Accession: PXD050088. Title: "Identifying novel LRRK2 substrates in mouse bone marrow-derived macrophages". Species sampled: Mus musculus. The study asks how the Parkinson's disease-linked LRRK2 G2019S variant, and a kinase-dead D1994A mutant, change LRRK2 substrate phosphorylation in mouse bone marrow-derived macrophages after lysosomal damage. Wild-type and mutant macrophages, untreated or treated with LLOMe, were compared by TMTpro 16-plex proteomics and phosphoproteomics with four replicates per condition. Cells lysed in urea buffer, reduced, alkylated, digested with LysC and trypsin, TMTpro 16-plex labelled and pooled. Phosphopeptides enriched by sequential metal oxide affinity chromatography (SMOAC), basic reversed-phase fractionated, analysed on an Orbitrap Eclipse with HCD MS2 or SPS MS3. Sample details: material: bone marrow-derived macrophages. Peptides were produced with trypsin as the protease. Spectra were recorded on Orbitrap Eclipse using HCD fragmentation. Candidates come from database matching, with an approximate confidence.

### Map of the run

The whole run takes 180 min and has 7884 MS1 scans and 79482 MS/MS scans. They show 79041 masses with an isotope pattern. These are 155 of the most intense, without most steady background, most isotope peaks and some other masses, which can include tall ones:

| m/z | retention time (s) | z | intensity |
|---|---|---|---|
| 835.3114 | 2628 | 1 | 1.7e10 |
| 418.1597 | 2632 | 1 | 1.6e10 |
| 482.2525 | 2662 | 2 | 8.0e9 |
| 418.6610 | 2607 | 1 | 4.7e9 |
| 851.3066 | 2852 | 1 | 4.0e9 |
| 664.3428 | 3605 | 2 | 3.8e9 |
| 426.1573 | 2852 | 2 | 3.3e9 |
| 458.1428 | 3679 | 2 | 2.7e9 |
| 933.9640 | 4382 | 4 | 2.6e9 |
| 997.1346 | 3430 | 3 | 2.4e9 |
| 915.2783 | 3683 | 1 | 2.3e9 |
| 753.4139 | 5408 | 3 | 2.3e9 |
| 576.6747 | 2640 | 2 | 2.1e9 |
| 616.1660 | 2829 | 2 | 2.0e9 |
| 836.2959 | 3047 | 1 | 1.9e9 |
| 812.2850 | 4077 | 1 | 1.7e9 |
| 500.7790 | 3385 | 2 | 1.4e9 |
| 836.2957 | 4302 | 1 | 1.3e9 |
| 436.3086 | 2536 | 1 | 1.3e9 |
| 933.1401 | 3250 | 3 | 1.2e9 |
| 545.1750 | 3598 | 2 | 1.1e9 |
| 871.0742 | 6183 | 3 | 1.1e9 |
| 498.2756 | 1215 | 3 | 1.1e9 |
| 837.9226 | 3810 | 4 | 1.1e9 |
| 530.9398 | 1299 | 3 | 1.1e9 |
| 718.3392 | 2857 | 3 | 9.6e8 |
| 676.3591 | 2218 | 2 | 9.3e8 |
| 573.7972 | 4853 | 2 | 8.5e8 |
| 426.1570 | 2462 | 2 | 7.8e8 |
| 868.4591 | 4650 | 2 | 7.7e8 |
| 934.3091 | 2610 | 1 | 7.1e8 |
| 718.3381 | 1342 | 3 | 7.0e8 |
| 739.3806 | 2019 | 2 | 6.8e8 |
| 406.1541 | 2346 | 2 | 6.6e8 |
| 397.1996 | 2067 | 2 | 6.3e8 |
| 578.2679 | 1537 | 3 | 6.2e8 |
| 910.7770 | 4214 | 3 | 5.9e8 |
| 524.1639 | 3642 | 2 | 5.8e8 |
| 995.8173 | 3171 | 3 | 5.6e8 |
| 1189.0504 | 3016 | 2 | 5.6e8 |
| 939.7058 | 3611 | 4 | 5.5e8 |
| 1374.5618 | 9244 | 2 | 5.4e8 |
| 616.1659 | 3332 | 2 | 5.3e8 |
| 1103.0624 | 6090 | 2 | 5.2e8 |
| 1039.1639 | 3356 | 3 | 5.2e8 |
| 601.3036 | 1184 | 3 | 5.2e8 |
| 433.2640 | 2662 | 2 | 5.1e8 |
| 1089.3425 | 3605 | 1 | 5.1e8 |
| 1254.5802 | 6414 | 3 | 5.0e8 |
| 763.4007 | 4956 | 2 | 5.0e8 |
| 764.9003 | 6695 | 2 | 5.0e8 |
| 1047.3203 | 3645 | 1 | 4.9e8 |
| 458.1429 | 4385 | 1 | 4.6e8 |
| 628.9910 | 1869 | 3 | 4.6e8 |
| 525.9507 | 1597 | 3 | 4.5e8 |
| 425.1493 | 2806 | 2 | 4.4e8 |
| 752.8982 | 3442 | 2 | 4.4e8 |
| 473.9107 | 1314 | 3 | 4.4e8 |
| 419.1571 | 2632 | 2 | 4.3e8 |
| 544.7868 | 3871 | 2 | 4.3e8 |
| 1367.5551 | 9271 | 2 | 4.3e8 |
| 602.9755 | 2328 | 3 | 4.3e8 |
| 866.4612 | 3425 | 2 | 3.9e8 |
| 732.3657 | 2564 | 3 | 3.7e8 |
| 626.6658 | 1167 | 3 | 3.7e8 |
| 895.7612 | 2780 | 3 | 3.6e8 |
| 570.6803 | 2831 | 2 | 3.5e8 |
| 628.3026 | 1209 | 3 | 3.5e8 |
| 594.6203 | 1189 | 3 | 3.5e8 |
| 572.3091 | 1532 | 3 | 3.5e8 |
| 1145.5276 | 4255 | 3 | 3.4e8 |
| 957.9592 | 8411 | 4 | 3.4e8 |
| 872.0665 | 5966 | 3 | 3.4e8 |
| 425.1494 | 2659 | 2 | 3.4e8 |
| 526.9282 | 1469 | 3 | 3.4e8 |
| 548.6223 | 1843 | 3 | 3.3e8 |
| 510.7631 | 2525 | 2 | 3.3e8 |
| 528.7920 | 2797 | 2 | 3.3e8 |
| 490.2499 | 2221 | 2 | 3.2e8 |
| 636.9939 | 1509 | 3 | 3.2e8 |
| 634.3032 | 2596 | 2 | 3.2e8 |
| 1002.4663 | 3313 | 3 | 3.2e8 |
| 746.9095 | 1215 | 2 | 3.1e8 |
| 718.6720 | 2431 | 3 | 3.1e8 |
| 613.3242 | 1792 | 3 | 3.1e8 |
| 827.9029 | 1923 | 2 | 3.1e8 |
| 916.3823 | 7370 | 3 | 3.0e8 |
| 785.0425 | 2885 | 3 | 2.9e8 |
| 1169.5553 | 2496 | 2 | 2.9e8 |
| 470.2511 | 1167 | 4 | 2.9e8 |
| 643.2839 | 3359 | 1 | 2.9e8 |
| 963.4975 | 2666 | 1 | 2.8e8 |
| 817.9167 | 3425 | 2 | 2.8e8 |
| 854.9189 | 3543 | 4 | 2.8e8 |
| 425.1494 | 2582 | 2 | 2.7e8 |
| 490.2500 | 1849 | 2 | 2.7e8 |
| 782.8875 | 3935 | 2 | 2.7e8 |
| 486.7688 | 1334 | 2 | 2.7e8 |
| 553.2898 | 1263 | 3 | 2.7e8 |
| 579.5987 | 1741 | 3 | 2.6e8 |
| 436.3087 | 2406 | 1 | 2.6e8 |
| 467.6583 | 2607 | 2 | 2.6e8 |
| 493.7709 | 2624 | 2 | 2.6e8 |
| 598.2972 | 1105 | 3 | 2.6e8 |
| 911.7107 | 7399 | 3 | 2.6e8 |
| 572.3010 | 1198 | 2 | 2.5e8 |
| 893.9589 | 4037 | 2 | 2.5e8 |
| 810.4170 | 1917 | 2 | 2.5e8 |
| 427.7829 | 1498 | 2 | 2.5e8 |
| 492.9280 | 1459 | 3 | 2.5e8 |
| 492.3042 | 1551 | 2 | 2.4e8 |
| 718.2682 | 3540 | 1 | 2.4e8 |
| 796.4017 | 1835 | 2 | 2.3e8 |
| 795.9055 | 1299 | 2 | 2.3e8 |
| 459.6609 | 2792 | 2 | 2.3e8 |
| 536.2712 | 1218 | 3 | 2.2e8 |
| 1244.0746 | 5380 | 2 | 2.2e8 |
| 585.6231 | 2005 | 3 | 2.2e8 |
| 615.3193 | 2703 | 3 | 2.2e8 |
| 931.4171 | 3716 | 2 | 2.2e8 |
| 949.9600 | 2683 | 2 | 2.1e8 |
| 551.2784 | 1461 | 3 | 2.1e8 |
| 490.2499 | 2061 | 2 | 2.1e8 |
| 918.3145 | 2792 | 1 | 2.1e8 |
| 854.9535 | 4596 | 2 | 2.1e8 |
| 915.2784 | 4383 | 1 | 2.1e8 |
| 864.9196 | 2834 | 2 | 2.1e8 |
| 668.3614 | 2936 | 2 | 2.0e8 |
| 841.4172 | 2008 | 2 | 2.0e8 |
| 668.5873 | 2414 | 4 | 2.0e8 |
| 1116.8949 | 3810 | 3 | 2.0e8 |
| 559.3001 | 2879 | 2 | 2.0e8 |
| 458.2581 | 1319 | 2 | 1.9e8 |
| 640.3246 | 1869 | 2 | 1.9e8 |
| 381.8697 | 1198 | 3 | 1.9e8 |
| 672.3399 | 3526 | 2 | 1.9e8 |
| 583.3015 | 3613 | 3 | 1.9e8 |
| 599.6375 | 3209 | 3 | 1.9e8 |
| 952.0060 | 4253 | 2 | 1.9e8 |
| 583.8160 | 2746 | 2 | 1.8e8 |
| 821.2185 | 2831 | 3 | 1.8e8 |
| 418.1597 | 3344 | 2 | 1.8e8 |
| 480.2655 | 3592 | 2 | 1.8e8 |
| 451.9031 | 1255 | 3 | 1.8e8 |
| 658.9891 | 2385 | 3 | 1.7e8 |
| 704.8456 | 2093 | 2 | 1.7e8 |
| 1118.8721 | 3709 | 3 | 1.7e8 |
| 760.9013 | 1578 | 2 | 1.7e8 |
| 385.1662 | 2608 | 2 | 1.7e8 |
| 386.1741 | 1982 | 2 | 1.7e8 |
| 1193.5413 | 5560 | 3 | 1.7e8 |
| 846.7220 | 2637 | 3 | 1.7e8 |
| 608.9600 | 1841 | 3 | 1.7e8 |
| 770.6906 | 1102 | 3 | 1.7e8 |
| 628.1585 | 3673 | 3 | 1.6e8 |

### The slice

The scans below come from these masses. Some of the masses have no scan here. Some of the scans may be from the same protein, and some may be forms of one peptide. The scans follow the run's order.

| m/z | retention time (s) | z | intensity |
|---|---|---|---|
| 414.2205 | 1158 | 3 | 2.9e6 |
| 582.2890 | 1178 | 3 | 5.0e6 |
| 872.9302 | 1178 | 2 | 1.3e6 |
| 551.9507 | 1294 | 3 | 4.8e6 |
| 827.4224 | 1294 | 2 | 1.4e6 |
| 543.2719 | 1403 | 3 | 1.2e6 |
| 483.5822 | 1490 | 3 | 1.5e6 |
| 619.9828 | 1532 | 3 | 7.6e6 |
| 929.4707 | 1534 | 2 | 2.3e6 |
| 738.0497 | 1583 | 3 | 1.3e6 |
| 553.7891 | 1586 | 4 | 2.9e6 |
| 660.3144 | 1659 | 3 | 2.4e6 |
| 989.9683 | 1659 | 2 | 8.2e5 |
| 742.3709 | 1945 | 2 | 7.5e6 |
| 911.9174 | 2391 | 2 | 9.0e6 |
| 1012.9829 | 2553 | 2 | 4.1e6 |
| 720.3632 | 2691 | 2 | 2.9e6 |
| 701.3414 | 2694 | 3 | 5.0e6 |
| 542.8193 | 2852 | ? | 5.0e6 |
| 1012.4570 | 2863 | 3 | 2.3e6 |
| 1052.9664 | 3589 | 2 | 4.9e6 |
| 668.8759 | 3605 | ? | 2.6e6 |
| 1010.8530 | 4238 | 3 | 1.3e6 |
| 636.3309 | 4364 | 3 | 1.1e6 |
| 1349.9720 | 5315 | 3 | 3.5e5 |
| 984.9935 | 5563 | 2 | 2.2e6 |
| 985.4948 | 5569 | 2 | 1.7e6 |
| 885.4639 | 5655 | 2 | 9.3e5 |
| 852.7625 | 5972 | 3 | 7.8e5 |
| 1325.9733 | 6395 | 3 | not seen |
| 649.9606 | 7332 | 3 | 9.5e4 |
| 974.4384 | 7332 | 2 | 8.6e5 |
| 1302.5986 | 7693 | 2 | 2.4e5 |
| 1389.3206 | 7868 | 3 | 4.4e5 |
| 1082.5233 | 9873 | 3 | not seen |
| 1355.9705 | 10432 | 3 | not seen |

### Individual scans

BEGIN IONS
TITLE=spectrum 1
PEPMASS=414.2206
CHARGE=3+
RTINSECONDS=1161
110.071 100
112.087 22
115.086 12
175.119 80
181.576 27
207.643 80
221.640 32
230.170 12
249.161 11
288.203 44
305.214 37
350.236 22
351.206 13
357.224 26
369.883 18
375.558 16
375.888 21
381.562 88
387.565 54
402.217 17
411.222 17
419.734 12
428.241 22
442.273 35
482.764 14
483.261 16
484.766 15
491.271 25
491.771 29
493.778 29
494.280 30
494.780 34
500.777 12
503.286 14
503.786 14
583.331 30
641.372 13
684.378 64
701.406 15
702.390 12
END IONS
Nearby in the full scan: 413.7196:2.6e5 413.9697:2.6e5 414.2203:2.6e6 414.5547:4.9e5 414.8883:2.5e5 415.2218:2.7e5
Labelled peaks:
y1 +R	175.119
y2 +L	288.203
b1 +[+304.2071]-H	442.273
b1^2	221.640
y3-H3PO4	357.224
y6-H3PO4	701.406
y6-H3PO4^2	351.206
b5-H3PO4^2	428.241
precursor-H3PO4^3	381.562
immonium H	110.071
immonium R-NH3	112.087
intact tag	305.214
Candidate: [+304.2071]-HTSRS[+79.9663]LR
Match probability: 95%

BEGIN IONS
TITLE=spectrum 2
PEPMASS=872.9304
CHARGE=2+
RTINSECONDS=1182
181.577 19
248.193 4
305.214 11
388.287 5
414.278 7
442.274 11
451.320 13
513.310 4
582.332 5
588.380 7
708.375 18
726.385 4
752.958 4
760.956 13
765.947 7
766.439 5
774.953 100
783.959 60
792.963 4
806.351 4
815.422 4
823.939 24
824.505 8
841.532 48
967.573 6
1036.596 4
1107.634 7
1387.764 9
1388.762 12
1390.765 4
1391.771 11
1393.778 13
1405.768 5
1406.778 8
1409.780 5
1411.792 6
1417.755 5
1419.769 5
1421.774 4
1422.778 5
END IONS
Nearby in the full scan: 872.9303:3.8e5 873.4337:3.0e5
Labelled peaks:
y1 +K[+304.2071]	451.320
y2 +H	588.380
y4 +PR	841.532
b1 +[+304.2071]-H	442.274
b2 +A	513.310
y4-NH3	824.505
y6-H3PO4	967.573
b3-H3PO4	582.332
b5-H3PO4	806.351
a1	414.278
precursor-H3PO4^2	823.939
intact tag	305.214
Candidate: [+304.2071]-HAS[+79.9663]GS[+79.9663]PRHK[+304.2071]
Match probability: 99%

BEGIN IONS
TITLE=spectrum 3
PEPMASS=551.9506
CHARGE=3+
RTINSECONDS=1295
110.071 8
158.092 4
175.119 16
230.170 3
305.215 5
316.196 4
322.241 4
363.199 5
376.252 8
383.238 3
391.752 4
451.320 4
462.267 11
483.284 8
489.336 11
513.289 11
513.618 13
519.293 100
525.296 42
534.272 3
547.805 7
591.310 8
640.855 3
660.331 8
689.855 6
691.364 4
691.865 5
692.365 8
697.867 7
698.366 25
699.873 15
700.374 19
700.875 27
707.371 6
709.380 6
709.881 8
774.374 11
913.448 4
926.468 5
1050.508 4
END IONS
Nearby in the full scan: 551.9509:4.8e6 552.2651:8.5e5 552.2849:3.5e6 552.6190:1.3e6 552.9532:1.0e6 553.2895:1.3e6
Labelled peaks:
y1 +R	175.119
y3 +ST	363.199
y4 +V	462.267
y5 +E	591.310
b1 +[+304.2071]-A	376.252
b2 +I	489.336
b4^2 +HR	391.752
y1-NH3	158.092
y6-H3PO4	660.331
y7-H3PO4	774.374
y9-H3PO4^2	534.272
b4-NH3^2	383.238
b6-H3PO4^2	483.284
b7-H3PO4^2	547.805
b9-H3PO4^2	640.855
precursor-H3PO4^3	519.293
immonium H	110.071
intact tag	305.215
Candidate: [+304.2071]-AIHRNS[+79.9663]EVSTR
Match probability: 99%

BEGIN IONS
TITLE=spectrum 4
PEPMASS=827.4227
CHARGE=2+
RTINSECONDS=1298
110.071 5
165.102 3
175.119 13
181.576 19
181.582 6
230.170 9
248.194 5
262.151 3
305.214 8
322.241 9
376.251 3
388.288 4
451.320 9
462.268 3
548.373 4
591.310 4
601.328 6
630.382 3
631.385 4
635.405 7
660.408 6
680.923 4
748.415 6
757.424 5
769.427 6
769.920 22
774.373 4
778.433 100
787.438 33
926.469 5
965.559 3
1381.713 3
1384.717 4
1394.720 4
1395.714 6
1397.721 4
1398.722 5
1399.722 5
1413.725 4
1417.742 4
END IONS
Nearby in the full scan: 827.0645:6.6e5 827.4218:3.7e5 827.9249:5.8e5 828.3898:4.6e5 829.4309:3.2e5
Same neutral mass as scan 3, at another charge and at about the same time. Shared peaks include scan 3's b1, y1, y4 and y5.
Labelled peaks:
y1 +R	175.119
y4 +VST	462.268
y5 +E	591.310
b1 +[+304.2071]-A	376.251
y7-H3PO4	774.373
b6-H3PO4	965.559
precursor-H3PO4^2	778.433
immonium H	110.071
intact tag	305.214
Candidate: [+304.2071]-AIHRNS[+79.9663]EVSTR
Match probability: 99%

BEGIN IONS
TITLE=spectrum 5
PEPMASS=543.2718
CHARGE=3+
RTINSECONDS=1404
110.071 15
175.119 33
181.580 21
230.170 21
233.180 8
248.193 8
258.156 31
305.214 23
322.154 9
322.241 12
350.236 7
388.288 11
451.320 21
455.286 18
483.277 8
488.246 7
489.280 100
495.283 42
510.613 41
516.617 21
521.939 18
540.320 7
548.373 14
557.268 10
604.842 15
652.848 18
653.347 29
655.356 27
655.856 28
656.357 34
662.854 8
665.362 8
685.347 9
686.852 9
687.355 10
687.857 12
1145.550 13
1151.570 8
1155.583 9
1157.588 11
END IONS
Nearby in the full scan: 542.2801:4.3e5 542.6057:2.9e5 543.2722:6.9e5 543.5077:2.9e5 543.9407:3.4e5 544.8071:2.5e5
Labelled peaks:
y1 +R	175.119
y2 +M[+15.9949]	322.154
b3^2 +[+304.2071]-GK[+304.2071]D	455.286
y2-CH4SO	258.156
y4-CH4SO	488.246
b5-H3PO4^2	540.320
b6-H3PO4^2	604.842
precursor-H3PO4^3	510.613
precursor-CH4SO^3	521.939
intact tag	305.214
Candidate: [+304.2071]-GK[+304.2071]DS[+79.9663]TEM[+15.9949]R
Match probability: 50%
Not ruled out: [+304.2071]-GK[+304.2071]DST[+79.9663]EM[+15.9949]R, 45%
The fragments leave the site open.

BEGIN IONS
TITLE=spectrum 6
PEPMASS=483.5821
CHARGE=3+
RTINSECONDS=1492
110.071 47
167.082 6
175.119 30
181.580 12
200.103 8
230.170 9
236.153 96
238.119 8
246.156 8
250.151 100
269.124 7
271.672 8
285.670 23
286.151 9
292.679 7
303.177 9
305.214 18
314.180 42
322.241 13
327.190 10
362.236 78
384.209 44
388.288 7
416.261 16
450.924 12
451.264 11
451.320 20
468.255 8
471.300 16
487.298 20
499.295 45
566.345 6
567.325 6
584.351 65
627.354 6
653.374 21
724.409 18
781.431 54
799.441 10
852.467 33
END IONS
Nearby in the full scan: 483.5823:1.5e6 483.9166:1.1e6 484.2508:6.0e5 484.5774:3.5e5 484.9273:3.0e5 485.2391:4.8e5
Labelled peaks:
y1 +R	175.119
y2 +Q	303.177
y3 +L	416.261
y4 +A	487.298
y5 +P	584.351
y5^2	292.679
b1 +[+304.2071]-G	362.236
b2 +H	499.295
b2^2	250.151
b3^2 +A	285.670
b4 +G	627.354
b4^2	314.180
y2-NH3	286.151
y5-NH3	567.325
y6-H3PO4	653.374
y6-H3PO4^2	327.190
y7-H3PO4	724.409
y8-H3PO4	781.431
y9-H3PO4	852.467
b6-H3PO4^2	384.209
b8-H3PO4^2	468.255
a2	471.300
precursor-H3PO4^3	450.924
int(AGA)	200.103
immonium H	110.071
intact tag	305.214
Candidate: [+304.2071]-GHAGAS[+79.9663]PALQR
Match probability: 99%

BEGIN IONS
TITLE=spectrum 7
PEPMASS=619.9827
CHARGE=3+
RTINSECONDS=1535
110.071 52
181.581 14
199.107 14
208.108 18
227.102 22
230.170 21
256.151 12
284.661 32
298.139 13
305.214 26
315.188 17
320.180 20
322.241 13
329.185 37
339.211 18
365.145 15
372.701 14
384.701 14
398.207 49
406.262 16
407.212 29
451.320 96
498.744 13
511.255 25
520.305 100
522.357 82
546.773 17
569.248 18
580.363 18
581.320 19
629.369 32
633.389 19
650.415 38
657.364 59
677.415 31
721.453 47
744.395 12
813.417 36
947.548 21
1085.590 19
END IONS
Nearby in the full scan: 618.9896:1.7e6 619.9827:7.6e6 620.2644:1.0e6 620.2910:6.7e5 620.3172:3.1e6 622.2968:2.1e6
Labelled peaks:
y1 +K[+304.2071]	451.320
y2 +A	522.357
y3 +Q	650.415
y4 +A	721.453
y6 +PE	947.548
b1 +[+304.2071]-T	406.262
b2 +N	520.305
b3 +H	657.364
b3^2	329.185
b4 +S	744.395
b4^2	372.701
b7^2 +S[+79.9663]PE	569.248
y3-NH3	633.389
b3-H2O^2	320.180
b5-H3PO4	813.417
b5-H3PO4^2	407.212
a3	629.369
int(PE-CO)	199.107
int(PE)	227.102
int(PEA)	298.139
immonium H	110.071
intact tag	305.214
Candidate: [+304.2071]-TNHSS[+79.9663]PEAQAK[+304.2071]
Match probability: 99%

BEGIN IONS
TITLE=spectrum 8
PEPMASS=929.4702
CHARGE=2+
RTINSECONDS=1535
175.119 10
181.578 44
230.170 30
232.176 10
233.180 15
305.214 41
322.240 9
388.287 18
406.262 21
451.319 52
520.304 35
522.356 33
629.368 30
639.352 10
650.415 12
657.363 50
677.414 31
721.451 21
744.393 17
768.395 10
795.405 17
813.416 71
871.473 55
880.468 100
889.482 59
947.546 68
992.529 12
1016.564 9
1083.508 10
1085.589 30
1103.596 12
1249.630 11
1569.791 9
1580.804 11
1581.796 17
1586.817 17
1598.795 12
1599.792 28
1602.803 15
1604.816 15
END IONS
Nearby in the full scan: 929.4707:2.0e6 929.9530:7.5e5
Same neutral mass as scan 7, in a different charge state and at about the same time. Recurring here: scan 7's b2, b3, b4, y1, y2, y3, y4 and y6.
Labelled peaks:
y1 +K[+304.2071]	451.319
y2 +A	522.356
y3 +Q	650.415
y4 +A	721.451
y6 +PE	947.546
b1 +[+304.2071]-T	406.262
b2 +N	520.304
b3 +H	657.363
b4 +S	744.393
y7-H3PO4	1016.564
y8-H3PO4	1103.596
b3-H2O	639.352
b5-H3PO4	813.416
a3	629.368
intact tag	305.214
Candidate: [+304.2071]-TNHSS[+79.9663]PEAQAK[+304.2071]
Match probability: 99%

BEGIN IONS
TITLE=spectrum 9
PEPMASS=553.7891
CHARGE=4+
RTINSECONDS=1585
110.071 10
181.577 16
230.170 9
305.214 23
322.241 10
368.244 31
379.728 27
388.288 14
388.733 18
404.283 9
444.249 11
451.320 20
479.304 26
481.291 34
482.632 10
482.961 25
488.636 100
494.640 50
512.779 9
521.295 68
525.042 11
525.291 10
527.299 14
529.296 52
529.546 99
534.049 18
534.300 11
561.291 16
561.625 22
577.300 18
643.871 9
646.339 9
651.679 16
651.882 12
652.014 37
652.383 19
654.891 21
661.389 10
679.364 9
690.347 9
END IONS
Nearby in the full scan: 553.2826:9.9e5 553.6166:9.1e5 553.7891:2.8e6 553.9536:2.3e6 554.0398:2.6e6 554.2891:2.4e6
Labelled peaks:
y1 +K[+304.2071]	451.320
y3^2 +QR	368.244
y5^2 +PE	481.291
b4-H3PO4^2	379.728
b5-H3PO4^2	444.249
b6-H3PO4^2	512.779
b7-H3PO4^2	577.300
b9-H3PO4^2	690.347
precursor-H3PO4^4	529.296
immonium H	110.071
intact tag	305.214
precursor-H3PO4^4 M+1	529.546
Candidate: [+304.2071]-RLS[+79.9663]DEHEPEQRK[+304.2071]
Match probability: 99%

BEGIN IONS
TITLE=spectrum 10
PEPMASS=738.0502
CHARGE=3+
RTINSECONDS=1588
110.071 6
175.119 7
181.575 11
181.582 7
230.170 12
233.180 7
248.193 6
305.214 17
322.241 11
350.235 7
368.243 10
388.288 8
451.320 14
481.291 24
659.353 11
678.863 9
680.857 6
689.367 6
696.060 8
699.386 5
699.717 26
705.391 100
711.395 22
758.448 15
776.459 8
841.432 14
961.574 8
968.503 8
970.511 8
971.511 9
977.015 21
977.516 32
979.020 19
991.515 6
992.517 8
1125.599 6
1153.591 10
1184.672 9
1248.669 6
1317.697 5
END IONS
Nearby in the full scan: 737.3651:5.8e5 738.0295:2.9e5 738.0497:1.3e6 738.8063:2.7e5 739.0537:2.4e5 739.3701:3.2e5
The same neutral mass as scan 9, at another charge and at about the same time. Recurring here: that scan's y1, y3^2 and y5^2.
Labelled peaks:
y1 +K[+304.2071]	451.320
y3^2 +QR	368.243
y5 +PE	961.574
y5^2	481.291
y8^2 +EHE	678.863
b4-H3PO4	758.448
b7-H3PO4	1153.591
precursor-H3PO4^3	705.391
immonium H	110.071
intact tag	305.214
Candidate: [+304.2071]-RLS[+79.9663]DEHEPEQRK[+304.2071]
Match probability: 90%

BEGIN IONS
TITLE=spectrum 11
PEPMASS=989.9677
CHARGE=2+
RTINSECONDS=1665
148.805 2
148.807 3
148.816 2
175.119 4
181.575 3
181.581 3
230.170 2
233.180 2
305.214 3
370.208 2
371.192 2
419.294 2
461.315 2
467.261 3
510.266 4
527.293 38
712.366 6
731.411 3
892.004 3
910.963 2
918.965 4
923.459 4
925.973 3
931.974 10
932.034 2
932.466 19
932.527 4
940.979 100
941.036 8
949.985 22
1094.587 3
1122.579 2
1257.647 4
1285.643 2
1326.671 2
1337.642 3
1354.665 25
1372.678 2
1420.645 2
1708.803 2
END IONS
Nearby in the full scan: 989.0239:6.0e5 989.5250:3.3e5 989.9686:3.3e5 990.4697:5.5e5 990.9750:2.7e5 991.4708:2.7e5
Labelled peaks:
y1 +R	175.119
y5	527.293
b1 +[+304.2071]-R	461.315
b8	1122.579
b9 +Y	1285.643
y5-NH3	510.266
y14-H3PO4	1420.645
b10-H3PO4	1354.665
a8	1094.587
a9	1257.647
precursor-H3PO4^2	940.979
intact tag	305.214
Candidate: [+304.2071]-RSNATNSSYS[+79.9663]PPTGR
Match probability: 90%

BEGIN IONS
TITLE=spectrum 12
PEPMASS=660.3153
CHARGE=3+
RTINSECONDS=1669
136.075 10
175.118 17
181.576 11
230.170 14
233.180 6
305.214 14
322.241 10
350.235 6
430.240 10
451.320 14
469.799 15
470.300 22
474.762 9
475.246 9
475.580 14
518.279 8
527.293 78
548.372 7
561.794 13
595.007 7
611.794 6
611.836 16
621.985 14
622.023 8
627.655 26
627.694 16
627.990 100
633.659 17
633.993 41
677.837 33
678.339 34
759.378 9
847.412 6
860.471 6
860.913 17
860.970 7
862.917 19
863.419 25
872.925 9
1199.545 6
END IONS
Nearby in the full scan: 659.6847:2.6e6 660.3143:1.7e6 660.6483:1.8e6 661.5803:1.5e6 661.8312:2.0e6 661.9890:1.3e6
Labelled peaks:
y1 +R	175.118
y4 +PTG	430.240
y5 +P	527.293
b6^2	474.762
b7^2 +S	518.279
b8^2 +S	561.794
y7-H3PO4	759.378
b10-H3PO4^2	677.837
precursor-H3PO4^3	627.655
immonium Y	136.075
intact tag	305.214
b10-H3PO4^2 M+1	678.339
Candidate: [+304.2071]-RSNATNSSYS[+79.9663]PPTGR
Match probability: 90%

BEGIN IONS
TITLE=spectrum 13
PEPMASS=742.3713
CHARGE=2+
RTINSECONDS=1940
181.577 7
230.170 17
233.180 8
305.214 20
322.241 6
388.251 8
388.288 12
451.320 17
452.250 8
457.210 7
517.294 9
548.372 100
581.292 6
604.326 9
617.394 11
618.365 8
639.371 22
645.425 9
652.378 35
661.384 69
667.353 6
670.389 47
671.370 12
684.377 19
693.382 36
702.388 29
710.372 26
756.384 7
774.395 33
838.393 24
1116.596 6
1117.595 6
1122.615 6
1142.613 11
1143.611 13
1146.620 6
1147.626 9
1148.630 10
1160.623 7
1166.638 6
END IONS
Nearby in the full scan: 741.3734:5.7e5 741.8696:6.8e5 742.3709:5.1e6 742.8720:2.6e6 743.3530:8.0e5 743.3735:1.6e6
Labelled peaks:
y1 +K[+304.2071]	451.320
y2 +P	548.372
b1 +[+304.2071]-M[+15.9949]	452.250
b2 +E	581.292
y3-H3PO4	617.394
b2-CH4SO	517.294
b3-CH4SO	604.326
b5-H3PO4	838.393
precursor-H3PO4^2	693.382
precursor-CH4SO^2	710.372
intact tag	305.214
Candidate: [+304.2071]-M[+15.9949]ESTS[+79.9663]PK[+304.2071]
Match probability: 90%
Not ruled out: [+304.2071]-M[+15.9949]ES[+79.9663]TSPK[+304.2071], 5%
The fragments leave the site open.

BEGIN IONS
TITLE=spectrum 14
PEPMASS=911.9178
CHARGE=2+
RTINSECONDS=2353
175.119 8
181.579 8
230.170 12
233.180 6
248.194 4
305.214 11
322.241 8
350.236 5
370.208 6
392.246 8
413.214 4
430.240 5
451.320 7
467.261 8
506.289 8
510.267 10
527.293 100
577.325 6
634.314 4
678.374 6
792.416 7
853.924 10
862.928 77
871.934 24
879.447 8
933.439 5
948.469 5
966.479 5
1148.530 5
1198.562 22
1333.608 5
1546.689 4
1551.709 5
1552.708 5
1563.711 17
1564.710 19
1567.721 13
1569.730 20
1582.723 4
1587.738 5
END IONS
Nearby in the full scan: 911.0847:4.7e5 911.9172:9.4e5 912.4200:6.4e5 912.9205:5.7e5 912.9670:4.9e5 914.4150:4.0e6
Against scan 11, the neutral mass is about 156.10 Da lighter. Shared peaks include scan 11's y1 and y5. Moved by the same mass: scan 11's b8 to 966.479 (b7 here).
Labelled peaks:
y1 +R	175.119
y4 +PTG	430.240
y5 +P	527.293
b1 +[+304.2071]-S	392.246
b2 +N	506.289
b3 +A	577.325
b4 +T	678.374
b5 +N	792.416
b6 +S	879.447
b7 +S	966.479
y4-NH3	413.214
y5-NH3	510.267
y9-H3PO4	933.439
y11-H3PO4	1148.530
y13-H3PO4	1333.608
b7-H2O	948.469
b9-H3PO4	1198.562
precursor-H3PO4^2	862.928
intact tag	305.214
Candidate: [+304.2071]-SNATNSSYS[+79.9663]PPTGR
Match probability: 98%

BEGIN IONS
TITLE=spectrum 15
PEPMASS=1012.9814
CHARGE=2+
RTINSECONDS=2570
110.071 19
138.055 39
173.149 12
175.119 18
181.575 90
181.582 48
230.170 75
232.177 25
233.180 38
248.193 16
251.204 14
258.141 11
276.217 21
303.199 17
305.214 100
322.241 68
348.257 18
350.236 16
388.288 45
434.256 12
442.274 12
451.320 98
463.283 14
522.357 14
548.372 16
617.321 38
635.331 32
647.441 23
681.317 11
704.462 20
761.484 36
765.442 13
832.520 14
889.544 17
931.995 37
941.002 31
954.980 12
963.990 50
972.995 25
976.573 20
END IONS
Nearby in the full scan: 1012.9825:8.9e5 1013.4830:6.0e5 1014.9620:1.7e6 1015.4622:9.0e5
Labelled peaks:
y1 +K[+304.2071]	451.320
y3 +PV	647.441
y4 +G	704.462
y5 +G	761.484
y6 +A	832.520
y7 +G	889.544
y8 +S	976.573
b3 +[+304.2071]-M[+15.9949]ND	681.317
b3-CH4SO	617.321
precursor-H3PO4^2	963.990
intact tag	305.214
Candidate: [+304.2071]-M[+15.9949]NDS[+79.9663]NSSGAGGPVK[+304.2071]
Match probability: 70%
Not ruled out: [+304.2071]-M[+15.9949]NDSNS[+79.9663]SGAGGPVK[+304.2071], 30%
The fragments leave the site open.

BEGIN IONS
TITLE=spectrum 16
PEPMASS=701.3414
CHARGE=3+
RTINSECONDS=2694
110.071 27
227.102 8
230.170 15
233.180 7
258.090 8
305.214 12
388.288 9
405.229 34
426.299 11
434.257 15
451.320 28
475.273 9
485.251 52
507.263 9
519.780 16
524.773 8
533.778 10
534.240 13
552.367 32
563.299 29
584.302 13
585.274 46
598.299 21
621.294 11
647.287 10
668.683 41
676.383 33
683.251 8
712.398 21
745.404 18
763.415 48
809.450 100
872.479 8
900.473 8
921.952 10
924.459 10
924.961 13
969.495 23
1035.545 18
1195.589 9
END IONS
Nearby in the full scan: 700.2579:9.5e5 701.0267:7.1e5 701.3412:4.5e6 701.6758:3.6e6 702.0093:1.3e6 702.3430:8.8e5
Labelled peaks:
y1 +K[+304.2071]	451.320
y2 +T	552.367
y3 +C[+57.0215]	712.398
y4 +P	809.450
y4^2	405.229
y6 +PE	1035.545
b1 +[+304.2071]-E	434.257
b2 +E	563.299
b3 +L	676.383
b4 +S	763.415
b5 +H	900.473
b6^2 +S[+79.9663]	534.240
b8^2 +PE	647.287
b4-H2O	745.404
b6-H3PO4	969.495
b6-H3PO4^2	485.251
b7-H3PO4^2	533.778
b8-H3PO4	1195.589
b8-H3PO4^2	598.299
a5	872.479
precursor-H3PO4^3	668.683
int(PE)	227.102
int(PC[+57.0215])	258.090
immonium H	110.071
intact tag	305.214
Candidate: [+304.2071]-EELSHS[+79.9663]PEPC[+57.0215]TK[+304.2071]
Match probability: 99%

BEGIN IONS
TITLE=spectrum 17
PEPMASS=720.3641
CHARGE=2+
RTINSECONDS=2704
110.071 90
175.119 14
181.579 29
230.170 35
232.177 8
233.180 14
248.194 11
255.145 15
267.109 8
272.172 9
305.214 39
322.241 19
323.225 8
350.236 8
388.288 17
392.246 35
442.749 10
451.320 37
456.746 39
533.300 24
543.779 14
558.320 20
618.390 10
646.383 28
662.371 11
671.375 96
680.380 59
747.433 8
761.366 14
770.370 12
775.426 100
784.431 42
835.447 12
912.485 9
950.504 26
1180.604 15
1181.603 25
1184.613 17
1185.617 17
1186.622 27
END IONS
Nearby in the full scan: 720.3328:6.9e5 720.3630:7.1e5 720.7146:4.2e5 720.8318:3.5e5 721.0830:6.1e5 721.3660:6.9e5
Labelled peaks:
y1 +R	175.119
y2 +P	272.172
y8	784.431
b1 +[+304.2071]-S	392.246
y2-NH3	255.145
y10-H3PO4	950.504
b3-H3PO4	558.320
precursor-H3PO4^2	671.375
intact tag	305.214
Candidate: [+304.2071]-SPS[+79.9663]PALSGSPR
Match probability: 90%

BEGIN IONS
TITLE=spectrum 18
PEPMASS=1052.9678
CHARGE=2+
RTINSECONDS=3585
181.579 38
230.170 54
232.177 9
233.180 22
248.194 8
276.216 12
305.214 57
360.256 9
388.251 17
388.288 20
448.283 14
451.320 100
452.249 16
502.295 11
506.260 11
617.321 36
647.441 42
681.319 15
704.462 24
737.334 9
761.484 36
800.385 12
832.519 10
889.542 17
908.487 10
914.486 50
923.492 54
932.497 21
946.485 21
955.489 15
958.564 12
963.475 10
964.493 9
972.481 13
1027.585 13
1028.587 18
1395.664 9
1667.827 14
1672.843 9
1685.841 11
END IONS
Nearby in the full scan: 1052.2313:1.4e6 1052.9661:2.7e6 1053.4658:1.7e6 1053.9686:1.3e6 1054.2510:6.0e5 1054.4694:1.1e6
Labelled peaks:
y1 +K[+304.2071]	451.320
y3 +PV	647.441
y4 +G	704.462
y5 +G	761.484
y6 +A	832.519
y7 +G	889.542
b1 +[+304.2071]-M[+15.9949]	452.249
b3 +ND	681.319
y8-H3PO4	958.564
b2-CH4SO	502.295
b3-CH4SO	617.321
intact tag	305.214
Candidate: [+304.2071]-M[+15.9949]NDS[+79.9663]NSS[+79.9663]GAGGPVK[+304.2071]
Match probability: 70%
Not ruled out: [+304.2071]-M[+15.9949]NDSNS[+79.9663]S[+79.9663]GAGGPVK[+304.2071], 25%; [+304.2071]-M[+15.9949]NDS[+79.9663]NS[+79.9663]SGAGGPVK[+304.2071], 5%
The fragments leave the site open.

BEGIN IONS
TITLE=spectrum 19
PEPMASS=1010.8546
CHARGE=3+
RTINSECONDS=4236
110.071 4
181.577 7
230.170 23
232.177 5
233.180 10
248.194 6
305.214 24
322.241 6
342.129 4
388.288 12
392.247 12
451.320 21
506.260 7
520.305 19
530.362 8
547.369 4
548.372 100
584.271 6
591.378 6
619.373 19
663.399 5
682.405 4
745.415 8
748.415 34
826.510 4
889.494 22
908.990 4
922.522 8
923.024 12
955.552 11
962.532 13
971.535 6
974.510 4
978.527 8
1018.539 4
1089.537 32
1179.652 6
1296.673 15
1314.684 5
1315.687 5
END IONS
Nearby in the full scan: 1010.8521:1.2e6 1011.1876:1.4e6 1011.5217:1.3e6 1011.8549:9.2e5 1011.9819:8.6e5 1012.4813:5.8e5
Labelled peaks:
y1 +K[+304.2071]	451.320
y2 +P	548.372
y3 +D	663.399
y5 +PE	889.494
y6 +E	1018.539
b1 +[+304.2071]-S	392.247
b2 +Q	520.305
b3 +V	619.373
b4 +E	748.415
b6 +PE	974.510
b7 +D	1089.537
y2-H2O	530.362
y9-H3PO4	1314.684
y11-H3PO4^2	922.522
a3	591.378
int(PED)	342.129
intact tag	305.214
y11-H3PO4^2 M+1	923.024
y9-H3PO4 M+1	1315.687
Candidate: [+304.2071]-SQVEPEDPK[+304.2071]S[+79.9663]QVEPEDPK[+304.2071]
Match probability: 99%

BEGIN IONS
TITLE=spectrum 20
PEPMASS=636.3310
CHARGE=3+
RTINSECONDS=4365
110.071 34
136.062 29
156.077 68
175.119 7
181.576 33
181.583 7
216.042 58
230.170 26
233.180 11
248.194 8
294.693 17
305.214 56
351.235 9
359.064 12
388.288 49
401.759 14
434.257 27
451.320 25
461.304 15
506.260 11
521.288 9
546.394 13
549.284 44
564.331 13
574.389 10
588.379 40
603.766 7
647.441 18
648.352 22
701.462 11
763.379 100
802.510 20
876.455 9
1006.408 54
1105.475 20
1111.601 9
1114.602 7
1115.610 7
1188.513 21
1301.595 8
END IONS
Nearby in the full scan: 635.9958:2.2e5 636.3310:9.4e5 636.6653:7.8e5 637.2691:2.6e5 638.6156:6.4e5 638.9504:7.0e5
Labelled peaks:
y1 +H	156.077
y2 +K[+304.2071]	588.379
y2^2	294.693
y3 +L	701.462
y3^2	351.235
y4 +T	802.510
y4^2	401.759
b1 +[+304.2071]-E	434.257
b2 +D	549.284
b3 +V	648.352
b4 +D	763.379
b5 +Y[+79.9663]	1006.408
b6 +V	1105.475
b9^2 +TLK[+304.2071]	876.455
b7-H2O	1188.513
b8-H2O	1301.595
a2	521.288
int(DY[+79.9663])	359.064
int(LK[+304.2071])	546.394
int(TLK[+304.2071])	647.441
immonium H	110.071
immonium Y(ph)	216.042
intact tag	305.214
Candidate: [+304.2071]-EDVDY[+79.9663]VTLK[+304.2071]H
Match probability: 99%

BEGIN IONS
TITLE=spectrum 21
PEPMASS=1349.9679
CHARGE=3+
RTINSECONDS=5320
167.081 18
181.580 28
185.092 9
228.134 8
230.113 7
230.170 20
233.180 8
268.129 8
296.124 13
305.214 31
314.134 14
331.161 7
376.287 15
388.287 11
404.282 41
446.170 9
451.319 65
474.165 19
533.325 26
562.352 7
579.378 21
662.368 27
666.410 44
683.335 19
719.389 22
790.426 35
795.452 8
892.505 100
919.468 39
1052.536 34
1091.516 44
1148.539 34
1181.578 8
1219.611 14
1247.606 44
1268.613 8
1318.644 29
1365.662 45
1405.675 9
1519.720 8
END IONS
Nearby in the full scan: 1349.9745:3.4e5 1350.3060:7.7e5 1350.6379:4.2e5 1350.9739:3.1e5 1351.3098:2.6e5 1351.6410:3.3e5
Labelled peaks:
y1 +K[+304.2071]	451.319
y2 +Q	579.378
y3 +S	666.410
y4 +E	795.452
y5 +P	892.505
y6 +C[+57.0215]	1052.536
y7 +E	1181.578
y8 +S	1268.613
y9 +P	1365.662
y9^2	683.335
b1 +[+304.2071]-V	404.282
b2 +E	533.325
b3 +E	662.368
b4 +G	719.389
b5 +A	790.426
b6 +E	919.468
b8 +GD	1091.516
b9 +G	1148.539
b10 +V	1247.606
b11 +A	1318.644
b12 +S	1405.675
b13 +N	1519.720
y2-NH3	562.352
a1	376.287
a10	1219.611
int(PS-H2O)	167.081
int(PS)	185.092
int(QV)	228.134
int(TQ)	230.113
int(PSE-H2O)	296.124
int(PSE)	314.134
int(PSEC[+57.0215])	474.165
intact tag	305.214
Candidate: [+304.2071]-VEEGAEGDGVASNTQVQASALS[+79.9663]PTPSEC[+57.0215]PESQK[+304.2071]
Match probability: 45%
Not ruled out: [+304.2071]-VEEGAEGDGVASNTQVQASALSPT[+79.9663]PSEC[+57.0215]PESQK[+304.2071], 35%; [+304.2071]-VEEGAEGDGVASNTQVQAS[+79.9663]ALSPTPSEC[+57.0215]PESQK[+304.2071], 10%; [+304.2071]-VEEGAEGDGVASNT[+79.9663]QVQASALSPTPSEC[+57.0215]PESQK[+304.2071], 5%
The fragments leave the site open.

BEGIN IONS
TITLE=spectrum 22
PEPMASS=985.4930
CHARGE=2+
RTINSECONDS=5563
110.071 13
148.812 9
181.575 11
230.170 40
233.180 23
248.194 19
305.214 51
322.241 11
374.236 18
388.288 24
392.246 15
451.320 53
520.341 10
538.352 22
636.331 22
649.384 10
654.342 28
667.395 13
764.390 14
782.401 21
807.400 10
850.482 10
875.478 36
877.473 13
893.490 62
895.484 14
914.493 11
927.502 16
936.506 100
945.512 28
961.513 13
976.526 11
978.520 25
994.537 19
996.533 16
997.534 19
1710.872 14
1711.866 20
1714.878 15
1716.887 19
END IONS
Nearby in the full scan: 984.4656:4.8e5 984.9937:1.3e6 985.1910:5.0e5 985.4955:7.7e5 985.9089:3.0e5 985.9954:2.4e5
Labelled peaks:
y1 +K[+304.2071]	451.320
y2 +S	538.352
y3 +E	667.395
y5 +PE	893.490
b1 +[+304.2071]-S	392.246
b3 +FD	654.342
b4 +Q	782.401
b5 +L	895.484
y2-H2O	520.341
y3-H2O	649.384
y5-H2O	875.478
y6-H3PO4	976.526
b3-H2O	636.331
b4-H2O	764.390
b5-H2O	877.473
b6-H3PO4	978.520
intact tag	305.214
Candidate: [+304.2071]-SFDQLT[+79.9663]PEESK[+304.2071] isolated at M+1
Match probability: 99%

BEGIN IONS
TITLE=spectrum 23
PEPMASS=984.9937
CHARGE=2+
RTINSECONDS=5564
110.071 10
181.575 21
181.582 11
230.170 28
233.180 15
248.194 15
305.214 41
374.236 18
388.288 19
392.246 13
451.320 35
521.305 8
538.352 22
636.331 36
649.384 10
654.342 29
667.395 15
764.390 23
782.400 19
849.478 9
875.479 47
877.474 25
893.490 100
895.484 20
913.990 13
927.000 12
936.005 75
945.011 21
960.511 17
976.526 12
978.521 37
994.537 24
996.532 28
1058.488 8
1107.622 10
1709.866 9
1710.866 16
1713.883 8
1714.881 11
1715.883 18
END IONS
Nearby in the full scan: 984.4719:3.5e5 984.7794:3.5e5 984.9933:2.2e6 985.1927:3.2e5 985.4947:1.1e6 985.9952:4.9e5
Labelled peaks:
y1 +K[+304.2071]	451.320
y2 +S	538.352
y3 +E	667.395
y5 +PE	893.490
y6 +T	994.537
y7 +L	1107.622
y3-H2O	649.384
y5-H2O	875.479
y6-H2O	976.526
b2-H3PO4	521.305
b3-H3PO4	636.331
b4-H3PO4	764.390
b5-H3PO4	877.474
b6-H3PO4	978.521
b6-H2O	1058.488
precursor-H3PO4^2	936.005
intact tag	305.214
Candidate: [+304.2071]-S[+79.9663]FDQLTPEESK[+304.2071]
Match probability: 70%
Not ruled out: [+304.2071]-SFDQLT[+79.9663]PEESK[+304.2071], 25%
The fragments leave the site open.

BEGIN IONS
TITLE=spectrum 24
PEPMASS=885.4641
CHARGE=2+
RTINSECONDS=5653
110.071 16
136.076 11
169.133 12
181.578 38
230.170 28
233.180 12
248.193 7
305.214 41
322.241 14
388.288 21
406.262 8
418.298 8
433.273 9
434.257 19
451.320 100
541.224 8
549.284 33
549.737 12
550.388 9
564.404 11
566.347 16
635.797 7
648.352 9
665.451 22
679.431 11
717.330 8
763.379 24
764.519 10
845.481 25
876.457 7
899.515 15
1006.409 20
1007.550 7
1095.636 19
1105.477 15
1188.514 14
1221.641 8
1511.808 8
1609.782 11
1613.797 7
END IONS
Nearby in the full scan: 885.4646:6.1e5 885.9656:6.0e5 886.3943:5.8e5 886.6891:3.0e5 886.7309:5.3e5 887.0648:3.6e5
Compared with scan 20, this peptide measures about 137.06 Da lighter. Recurring here: that scan's b1, b2, b3, b4, b5 and b6. Moved by the same mass: scan 20's y2 to 451.320 (y1 here), y3 to 564.404 (y2 here), y4 to 665.451 (y3 here).
Labelled peaks:
y1 +K[+304.2071]	451.320
y2 +L	564.404
y3 +T	665.451
y4 +V	764.519
y5 +Y[+79.9663]	1007.550
y7 +VD	1221.641
b1 +[+304.2071]-E	434.257
b2 +D	549.284
b3 +V	648.352
b4 +D	763.379
b5 +Y[+79.9663]	1006.409
b6 +V	1105.477
b7-H2O	1188.514
a1	406.262
precursor-H2O^2	876.457
immonium Y	136.076
intact tag	305.214
Candidate: [+304.2071]-EDVDY[+79.9663]VTLK[+304.2071]
Match probability: 99%

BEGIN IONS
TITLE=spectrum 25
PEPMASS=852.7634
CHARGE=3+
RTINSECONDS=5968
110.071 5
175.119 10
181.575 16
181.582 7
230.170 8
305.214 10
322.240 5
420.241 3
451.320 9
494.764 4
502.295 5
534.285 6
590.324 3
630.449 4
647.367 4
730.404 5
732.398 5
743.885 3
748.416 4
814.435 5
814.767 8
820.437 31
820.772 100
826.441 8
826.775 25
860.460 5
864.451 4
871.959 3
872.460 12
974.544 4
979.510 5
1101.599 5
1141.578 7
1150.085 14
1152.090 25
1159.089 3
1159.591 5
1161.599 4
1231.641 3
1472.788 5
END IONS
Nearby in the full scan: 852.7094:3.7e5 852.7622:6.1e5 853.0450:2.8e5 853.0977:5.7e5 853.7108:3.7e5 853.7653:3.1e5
Labelled peaks:
y1 +R	175.119
y5	590.324
y7 +AA	732.398
y8 +Q	860.460
y10 +QL	1101.599
y15^2	871.959
b3-H3PO4	502.295
intact tag	305.214
Candidate: [+304.2071]-GAS[+79.9663]VDRDLQEQLQAASISQR
Match probability: 90%

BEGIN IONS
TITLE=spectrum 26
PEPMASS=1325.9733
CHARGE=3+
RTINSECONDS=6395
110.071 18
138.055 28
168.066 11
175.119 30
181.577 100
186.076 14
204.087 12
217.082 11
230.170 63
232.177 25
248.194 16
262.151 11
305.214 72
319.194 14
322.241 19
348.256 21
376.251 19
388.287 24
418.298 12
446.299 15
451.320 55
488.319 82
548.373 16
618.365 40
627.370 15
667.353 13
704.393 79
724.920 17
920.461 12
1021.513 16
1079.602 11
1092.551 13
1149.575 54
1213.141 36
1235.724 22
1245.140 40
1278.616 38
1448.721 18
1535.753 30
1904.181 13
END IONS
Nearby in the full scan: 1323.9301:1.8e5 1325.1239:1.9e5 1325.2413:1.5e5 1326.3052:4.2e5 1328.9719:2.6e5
Labelled peaks:
y1 +R	175.119
y2 +S	262.151
y4 +LL	488.319
y6 +TD	704.393
y8 +TD	920.461
y9 +T	1021.513
y10 +A	1092.551
y11 +G	1149.575
y12 +E	1278.616
y14 +GI	1448.721
y15 +S	1535.753
b1 +[+304.2071]-A	376.251
b6^2	667.353
b3-H3PO4^2	446.299
b6-H3PO4	1235.724
b6-H3PO4^2	618.365
b8-H3PO4^2	724.920
a1	348.256
int(SE)	217.082
intact tag	305.214
Candidate: [+304.2071]-AK[+304.2071]T[+79.9663]TQDVNTGEGSEFADSGIEGATTDTDLLSR isolated at M+1
Match probability: 80%
Not ruled out: [+304.2071]-AK[+304.2071]TT[+79.9663]QDVNTGEGSEFADSGIEGATTDTDLLSR isolated at M+1, 10%
The fragments leave the site open.

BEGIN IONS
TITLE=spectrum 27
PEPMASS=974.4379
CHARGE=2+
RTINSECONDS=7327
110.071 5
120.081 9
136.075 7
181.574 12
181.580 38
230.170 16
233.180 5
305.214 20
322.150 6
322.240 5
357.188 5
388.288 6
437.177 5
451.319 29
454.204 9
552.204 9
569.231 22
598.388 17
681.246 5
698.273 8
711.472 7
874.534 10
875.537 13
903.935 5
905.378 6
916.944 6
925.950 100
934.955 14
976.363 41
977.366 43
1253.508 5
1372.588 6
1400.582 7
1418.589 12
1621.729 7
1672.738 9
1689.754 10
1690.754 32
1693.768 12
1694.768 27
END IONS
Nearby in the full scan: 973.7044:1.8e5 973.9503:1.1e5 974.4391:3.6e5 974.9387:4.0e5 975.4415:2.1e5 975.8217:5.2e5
Labelled peaks:
y1 +K[+304.2071]	451.319
y2 +F	598.388
y3 +L	711.472
y4 +Y	874.534
b4-H3PO4	454.204
b5-H3PO4	569.231
b6-H3PO4	698.273
b8-H3PO4	976.363
immonium F	120.081
immonium Y	136.075
intact tag	305.214
b8-H3PO4 M+1	977.366
Candidate: [+42.0106]-GT[+79.9663]RDDEYDYLFK[+304.2071]
Match probability: 98%

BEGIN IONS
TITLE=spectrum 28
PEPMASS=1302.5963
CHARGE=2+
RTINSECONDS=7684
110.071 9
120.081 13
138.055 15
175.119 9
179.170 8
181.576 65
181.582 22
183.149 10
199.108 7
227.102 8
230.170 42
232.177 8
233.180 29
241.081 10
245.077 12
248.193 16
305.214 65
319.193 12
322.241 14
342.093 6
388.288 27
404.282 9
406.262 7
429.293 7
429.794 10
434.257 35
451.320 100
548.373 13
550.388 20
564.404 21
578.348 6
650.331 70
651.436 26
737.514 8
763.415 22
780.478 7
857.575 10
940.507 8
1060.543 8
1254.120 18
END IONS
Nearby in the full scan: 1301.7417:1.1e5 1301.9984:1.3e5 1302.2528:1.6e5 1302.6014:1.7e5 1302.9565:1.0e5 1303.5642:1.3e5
Labelled peaks:
y1 +K[+304.2071]	451.320
y2 +L	564.404
y3 +S	651.436
y4 +E	780.478
y5 +C[+57.0215]	940.507
b1 +[+304.2071]-E	434.257
b3 +TD	650.331
b4 +I	763.415
b7-H3PO4	1060.543
a1	406.262
immonium F	120.081
intact tag	305.214
Candidate: [+304.2071]-ETDILS[+79.9663]DDDEFC[+57.0215]ESLK[+304.2071]
Match probability: 99%

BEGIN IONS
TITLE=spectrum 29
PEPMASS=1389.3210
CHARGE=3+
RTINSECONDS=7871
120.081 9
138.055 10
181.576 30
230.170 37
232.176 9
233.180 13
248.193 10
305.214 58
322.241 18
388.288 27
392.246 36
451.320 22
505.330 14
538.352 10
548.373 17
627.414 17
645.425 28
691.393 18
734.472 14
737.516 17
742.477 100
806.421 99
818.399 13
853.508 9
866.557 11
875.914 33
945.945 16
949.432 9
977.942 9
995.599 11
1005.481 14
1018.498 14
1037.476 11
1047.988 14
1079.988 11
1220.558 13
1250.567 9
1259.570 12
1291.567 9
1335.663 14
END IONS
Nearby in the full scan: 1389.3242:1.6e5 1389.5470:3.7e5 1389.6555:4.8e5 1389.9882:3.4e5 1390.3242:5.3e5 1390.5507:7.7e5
Labelled peaks:
y2 +K[+304.2071]P	548.373
y3 +P	645.425
y4 +P	742.477
b1 +[+304.2071]-S	392.246
b2 +L	505.330
b4 +GE	691.393
b5 +D	806.421
b7 +PD	1018.498
b9 +SD	1220.558
y3-H2O	627.414
y5-H2O	853.508
intact tag	305.214
Candidate: [+304.2071]-SLGEDPDSDTTGTSM[+15.9949]SES[+79.9663]EELARIEASVEPPK[+304.2071]P
Match probability: 15%
Not ruled out: [+304.2071]-SLGEDPDSDTTGTSM[+15.9949]S[+79.9663]ESEELARIEASVEPPK[+304.2071]P, 15%; [+304.2071]-SLGEDPDSDTTGTSM[+15.9949]SESEELARIEAS[+79.9663]VEPPK[+304.2071]P, 15%; [+304.2071]-SLGEDPDSDTTGTS[+79.9663]M[+15.9949]SESEELARIEASVEPPK[+304.2071]P, 15%
The fragments leave the site open.

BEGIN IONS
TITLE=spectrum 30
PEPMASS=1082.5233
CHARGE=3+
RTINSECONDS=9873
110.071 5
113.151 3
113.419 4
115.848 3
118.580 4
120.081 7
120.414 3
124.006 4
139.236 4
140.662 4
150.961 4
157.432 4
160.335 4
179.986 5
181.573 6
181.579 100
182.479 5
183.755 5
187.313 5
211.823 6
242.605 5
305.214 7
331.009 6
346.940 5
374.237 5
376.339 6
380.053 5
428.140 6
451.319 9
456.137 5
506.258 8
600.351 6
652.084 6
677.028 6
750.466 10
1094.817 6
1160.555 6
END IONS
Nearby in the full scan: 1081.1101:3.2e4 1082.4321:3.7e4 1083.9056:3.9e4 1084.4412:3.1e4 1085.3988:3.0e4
Labelled peaks: nothing assigned
Candidate: none found

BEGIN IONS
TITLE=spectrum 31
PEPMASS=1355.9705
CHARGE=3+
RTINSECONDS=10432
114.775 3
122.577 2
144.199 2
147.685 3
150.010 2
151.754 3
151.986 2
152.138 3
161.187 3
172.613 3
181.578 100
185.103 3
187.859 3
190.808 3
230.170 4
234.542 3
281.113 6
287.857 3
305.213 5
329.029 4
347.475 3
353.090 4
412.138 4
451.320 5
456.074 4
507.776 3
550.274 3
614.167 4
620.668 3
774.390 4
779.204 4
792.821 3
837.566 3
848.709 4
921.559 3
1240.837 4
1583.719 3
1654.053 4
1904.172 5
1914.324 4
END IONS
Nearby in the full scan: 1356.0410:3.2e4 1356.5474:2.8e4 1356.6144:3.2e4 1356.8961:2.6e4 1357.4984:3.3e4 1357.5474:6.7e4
Labelled peaks: nothing assigned
Candidate: unknown

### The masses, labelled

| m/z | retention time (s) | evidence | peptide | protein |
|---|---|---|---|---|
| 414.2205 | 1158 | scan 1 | [+304.2071]-HTSRS[+79.9663]LR | Tiam1 |
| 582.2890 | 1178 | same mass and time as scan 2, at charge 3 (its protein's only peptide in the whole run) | [+304.2071]-HAS[+79.9663]GS[+79.9663]PRHK[+304.2071] | Cables2 (rests on one peptide) |
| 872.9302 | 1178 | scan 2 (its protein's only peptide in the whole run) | [+304.2071]-HAS[+79.9663]GS[+79.9663]PRHK[+304.2071] | Cables2 (rests on one peptide) |
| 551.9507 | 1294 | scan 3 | [+304.2071]-AIHRNS[+79.9663]EVSTR | Tiam1 |
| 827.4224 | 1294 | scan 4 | [+304.2071]-AIHRNS[+79.9663]EVSTR | Tiam1 |
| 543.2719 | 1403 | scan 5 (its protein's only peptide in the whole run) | [+304.2071]-GK[+304.2071]DS[+79.9663]TEM[+15.9949]R (site uncertain) | Kpna2 (rests on one peptide) |
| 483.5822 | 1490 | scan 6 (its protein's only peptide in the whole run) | [+304.2071]-GHAGAS[+79.9663]PALQR | Ptger4 (rests on one peptide) |
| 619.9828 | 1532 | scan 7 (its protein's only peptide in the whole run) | [+304.2071]-TNHSS[+79.9663]PEAQAK[+304.2071] | Map4k4 (rests on one peptide) |
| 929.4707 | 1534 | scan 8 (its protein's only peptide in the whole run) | [+304.2071]-TNHSS[+79.9663]PEAQAK[+304.2071] | Map4k4 (rests on one peptide) |
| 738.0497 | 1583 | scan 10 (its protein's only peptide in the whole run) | [+304.2071]-RLS[+79.9663]DEHEPEQRK[+304.2071] | Dbr1 (rests on one peptide) |
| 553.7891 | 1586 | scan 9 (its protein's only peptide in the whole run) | [+304.2071]-RLS[+79.9663]DEHEPEQRK[+304.2071] | Dbr1 (rests on one peptide) |
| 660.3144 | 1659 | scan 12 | [+304.2071]-RSNATNSSYS[+79.9663]PPTGR | Tiam1 |
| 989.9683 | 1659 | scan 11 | [+304.2071]-RSNATNSSYS[+79.9663]PPTGR | Tiam1 |
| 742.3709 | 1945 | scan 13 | [+304.2071]-M[+15.9949]ESTS[+79.9663]PK[+304.2071] (site uncertain) | Kdm5c |
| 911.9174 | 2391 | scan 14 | [+304.2071]-SNATNSSYS[+79.9663]PPTGR | Tiam1 |
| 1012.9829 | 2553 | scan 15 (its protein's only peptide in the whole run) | [+304.2071]-M[+15.9949]NDS[+79.9663]NSSGAGGPVK[+304.2071] (site uncertain) | Rab8b (rests on one peptide) |
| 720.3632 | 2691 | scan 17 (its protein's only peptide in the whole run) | [+304.2071]-SPS[+79.9663]PALSGSPR | Klrg2 (rests on one peptide) |
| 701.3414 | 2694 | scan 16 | [+304.2071]-EELSHS[+79.9663]PEPC[+57.0215]TK[+304.2071] | Kdm5c |
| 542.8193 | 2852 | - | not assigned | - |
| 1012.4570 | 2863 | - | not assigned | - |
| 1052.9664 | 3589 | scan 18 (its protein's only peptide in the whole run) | [+304.2071]-M[+15.9949]NDS[+79.9663]NSS[+79.9663]GAGGPVK[+304.2071] (site uncertain) | Rab8b (rests on one peptide) |
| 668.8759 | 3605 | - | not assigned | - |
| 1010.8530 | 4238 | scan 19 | [+304.2071]-SQVEPEDPK[+304.2071]S[+79.9663]QVEPEDPK[+304.2071] | Ogfr |
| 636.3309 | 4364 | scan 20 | [+304.2071]-EDVDY[+79.9663]VTLK[+304.2071]H | Cd22 |
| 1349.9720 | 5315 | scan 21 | [+304.2071]-VEEGAEGDGVASNTQVQASALS[+79.9663]PTPSEC[+57.0215]PESQK[+304.2071] (site uncertain) | Ogfr |
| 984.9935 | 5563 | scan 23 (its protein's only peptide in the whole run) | [+304.2071]-S[+79.9663]FDQLTPEESK[+304.2071] (site uncertain) | Calu (rests on one peptide) |
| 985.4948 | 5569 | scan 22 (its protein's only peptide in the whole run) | [+304.2071]-SFDQLT[+79.9663]PEESK[+304.2071] isolated at M+1 | Calu (rests on one peptide) |
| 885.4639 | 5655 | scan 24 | [+304.2071]-EDVDY[+79.9663]VTLK[+304.2071] | Cd22 |
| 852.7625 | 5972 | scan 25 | [+304.2071]-GAS[+79.9663]VDRDLQEQLQAASISQR | Tiam1 |
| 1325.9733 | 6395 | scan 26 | [+304.2071]-AK[+304.2071]T[+79.9663]TQDVNTGEGSEFADSGIEGATTDTDLLSR isolated at M+1 (site uncertain) | Tiam1 |
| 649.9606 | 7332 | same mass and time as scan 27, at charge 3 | [+42.0106]-GT[+79.9663]RDDEYDYLFK[+304.2071] | Rab11b (or a close relative) |
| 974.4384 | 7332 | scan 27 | [+42.0106]-GT[+79.9663]RDDEYDYLFK[+304.2071] | Rab11b (or a close relative) |
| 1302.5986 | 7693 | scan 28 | [+304.2071]-ETDILS[+79.9663]DDDEFC[+57.0215]ESLK[+304.2071] | Tiam1 |
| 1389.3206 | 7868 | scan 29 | [+304.2071]-SLGEDPDSDTTGTSM[+15.9949]SES[+79.9663]EELARIEASVEPPK[+304.2071]P (only a guess) | Ogfr, if the peptide is right |
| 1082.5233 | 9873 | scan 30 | not assigned | - |
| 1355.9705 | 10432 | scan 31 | not assigned | - |

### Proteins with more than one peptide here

- Scans 1, 3, 4, 11, 12, 14, 25, 26 and 28: 7 peptides of Rho guanine nucleotide exchange factor TIAM1 (Tiam1, Q60610). These scans cover residues 25-31, 47-57, 317-363 and 1501-1536 of its 1591 residues.
- Scans 13 and 16: 2 peptides of Lysine-specific demethylase 5C (Kdm5c, P41230). These scans cover residues 283-289 and 296-307 of its 1554 residues.
- Scans 19 and 21: 2 peptides of Opioid growth factor receptor (Ogfr, Q99PG2). These scans cover residues 431-463 and 554-571 of its 633 residues. Scan 29 may belong here too.
- Scans 20 and 24: 2 peptides of B-cell receptor CD22 (Cd22, P35329). These scans cover residues 859-868 of its 868 residues.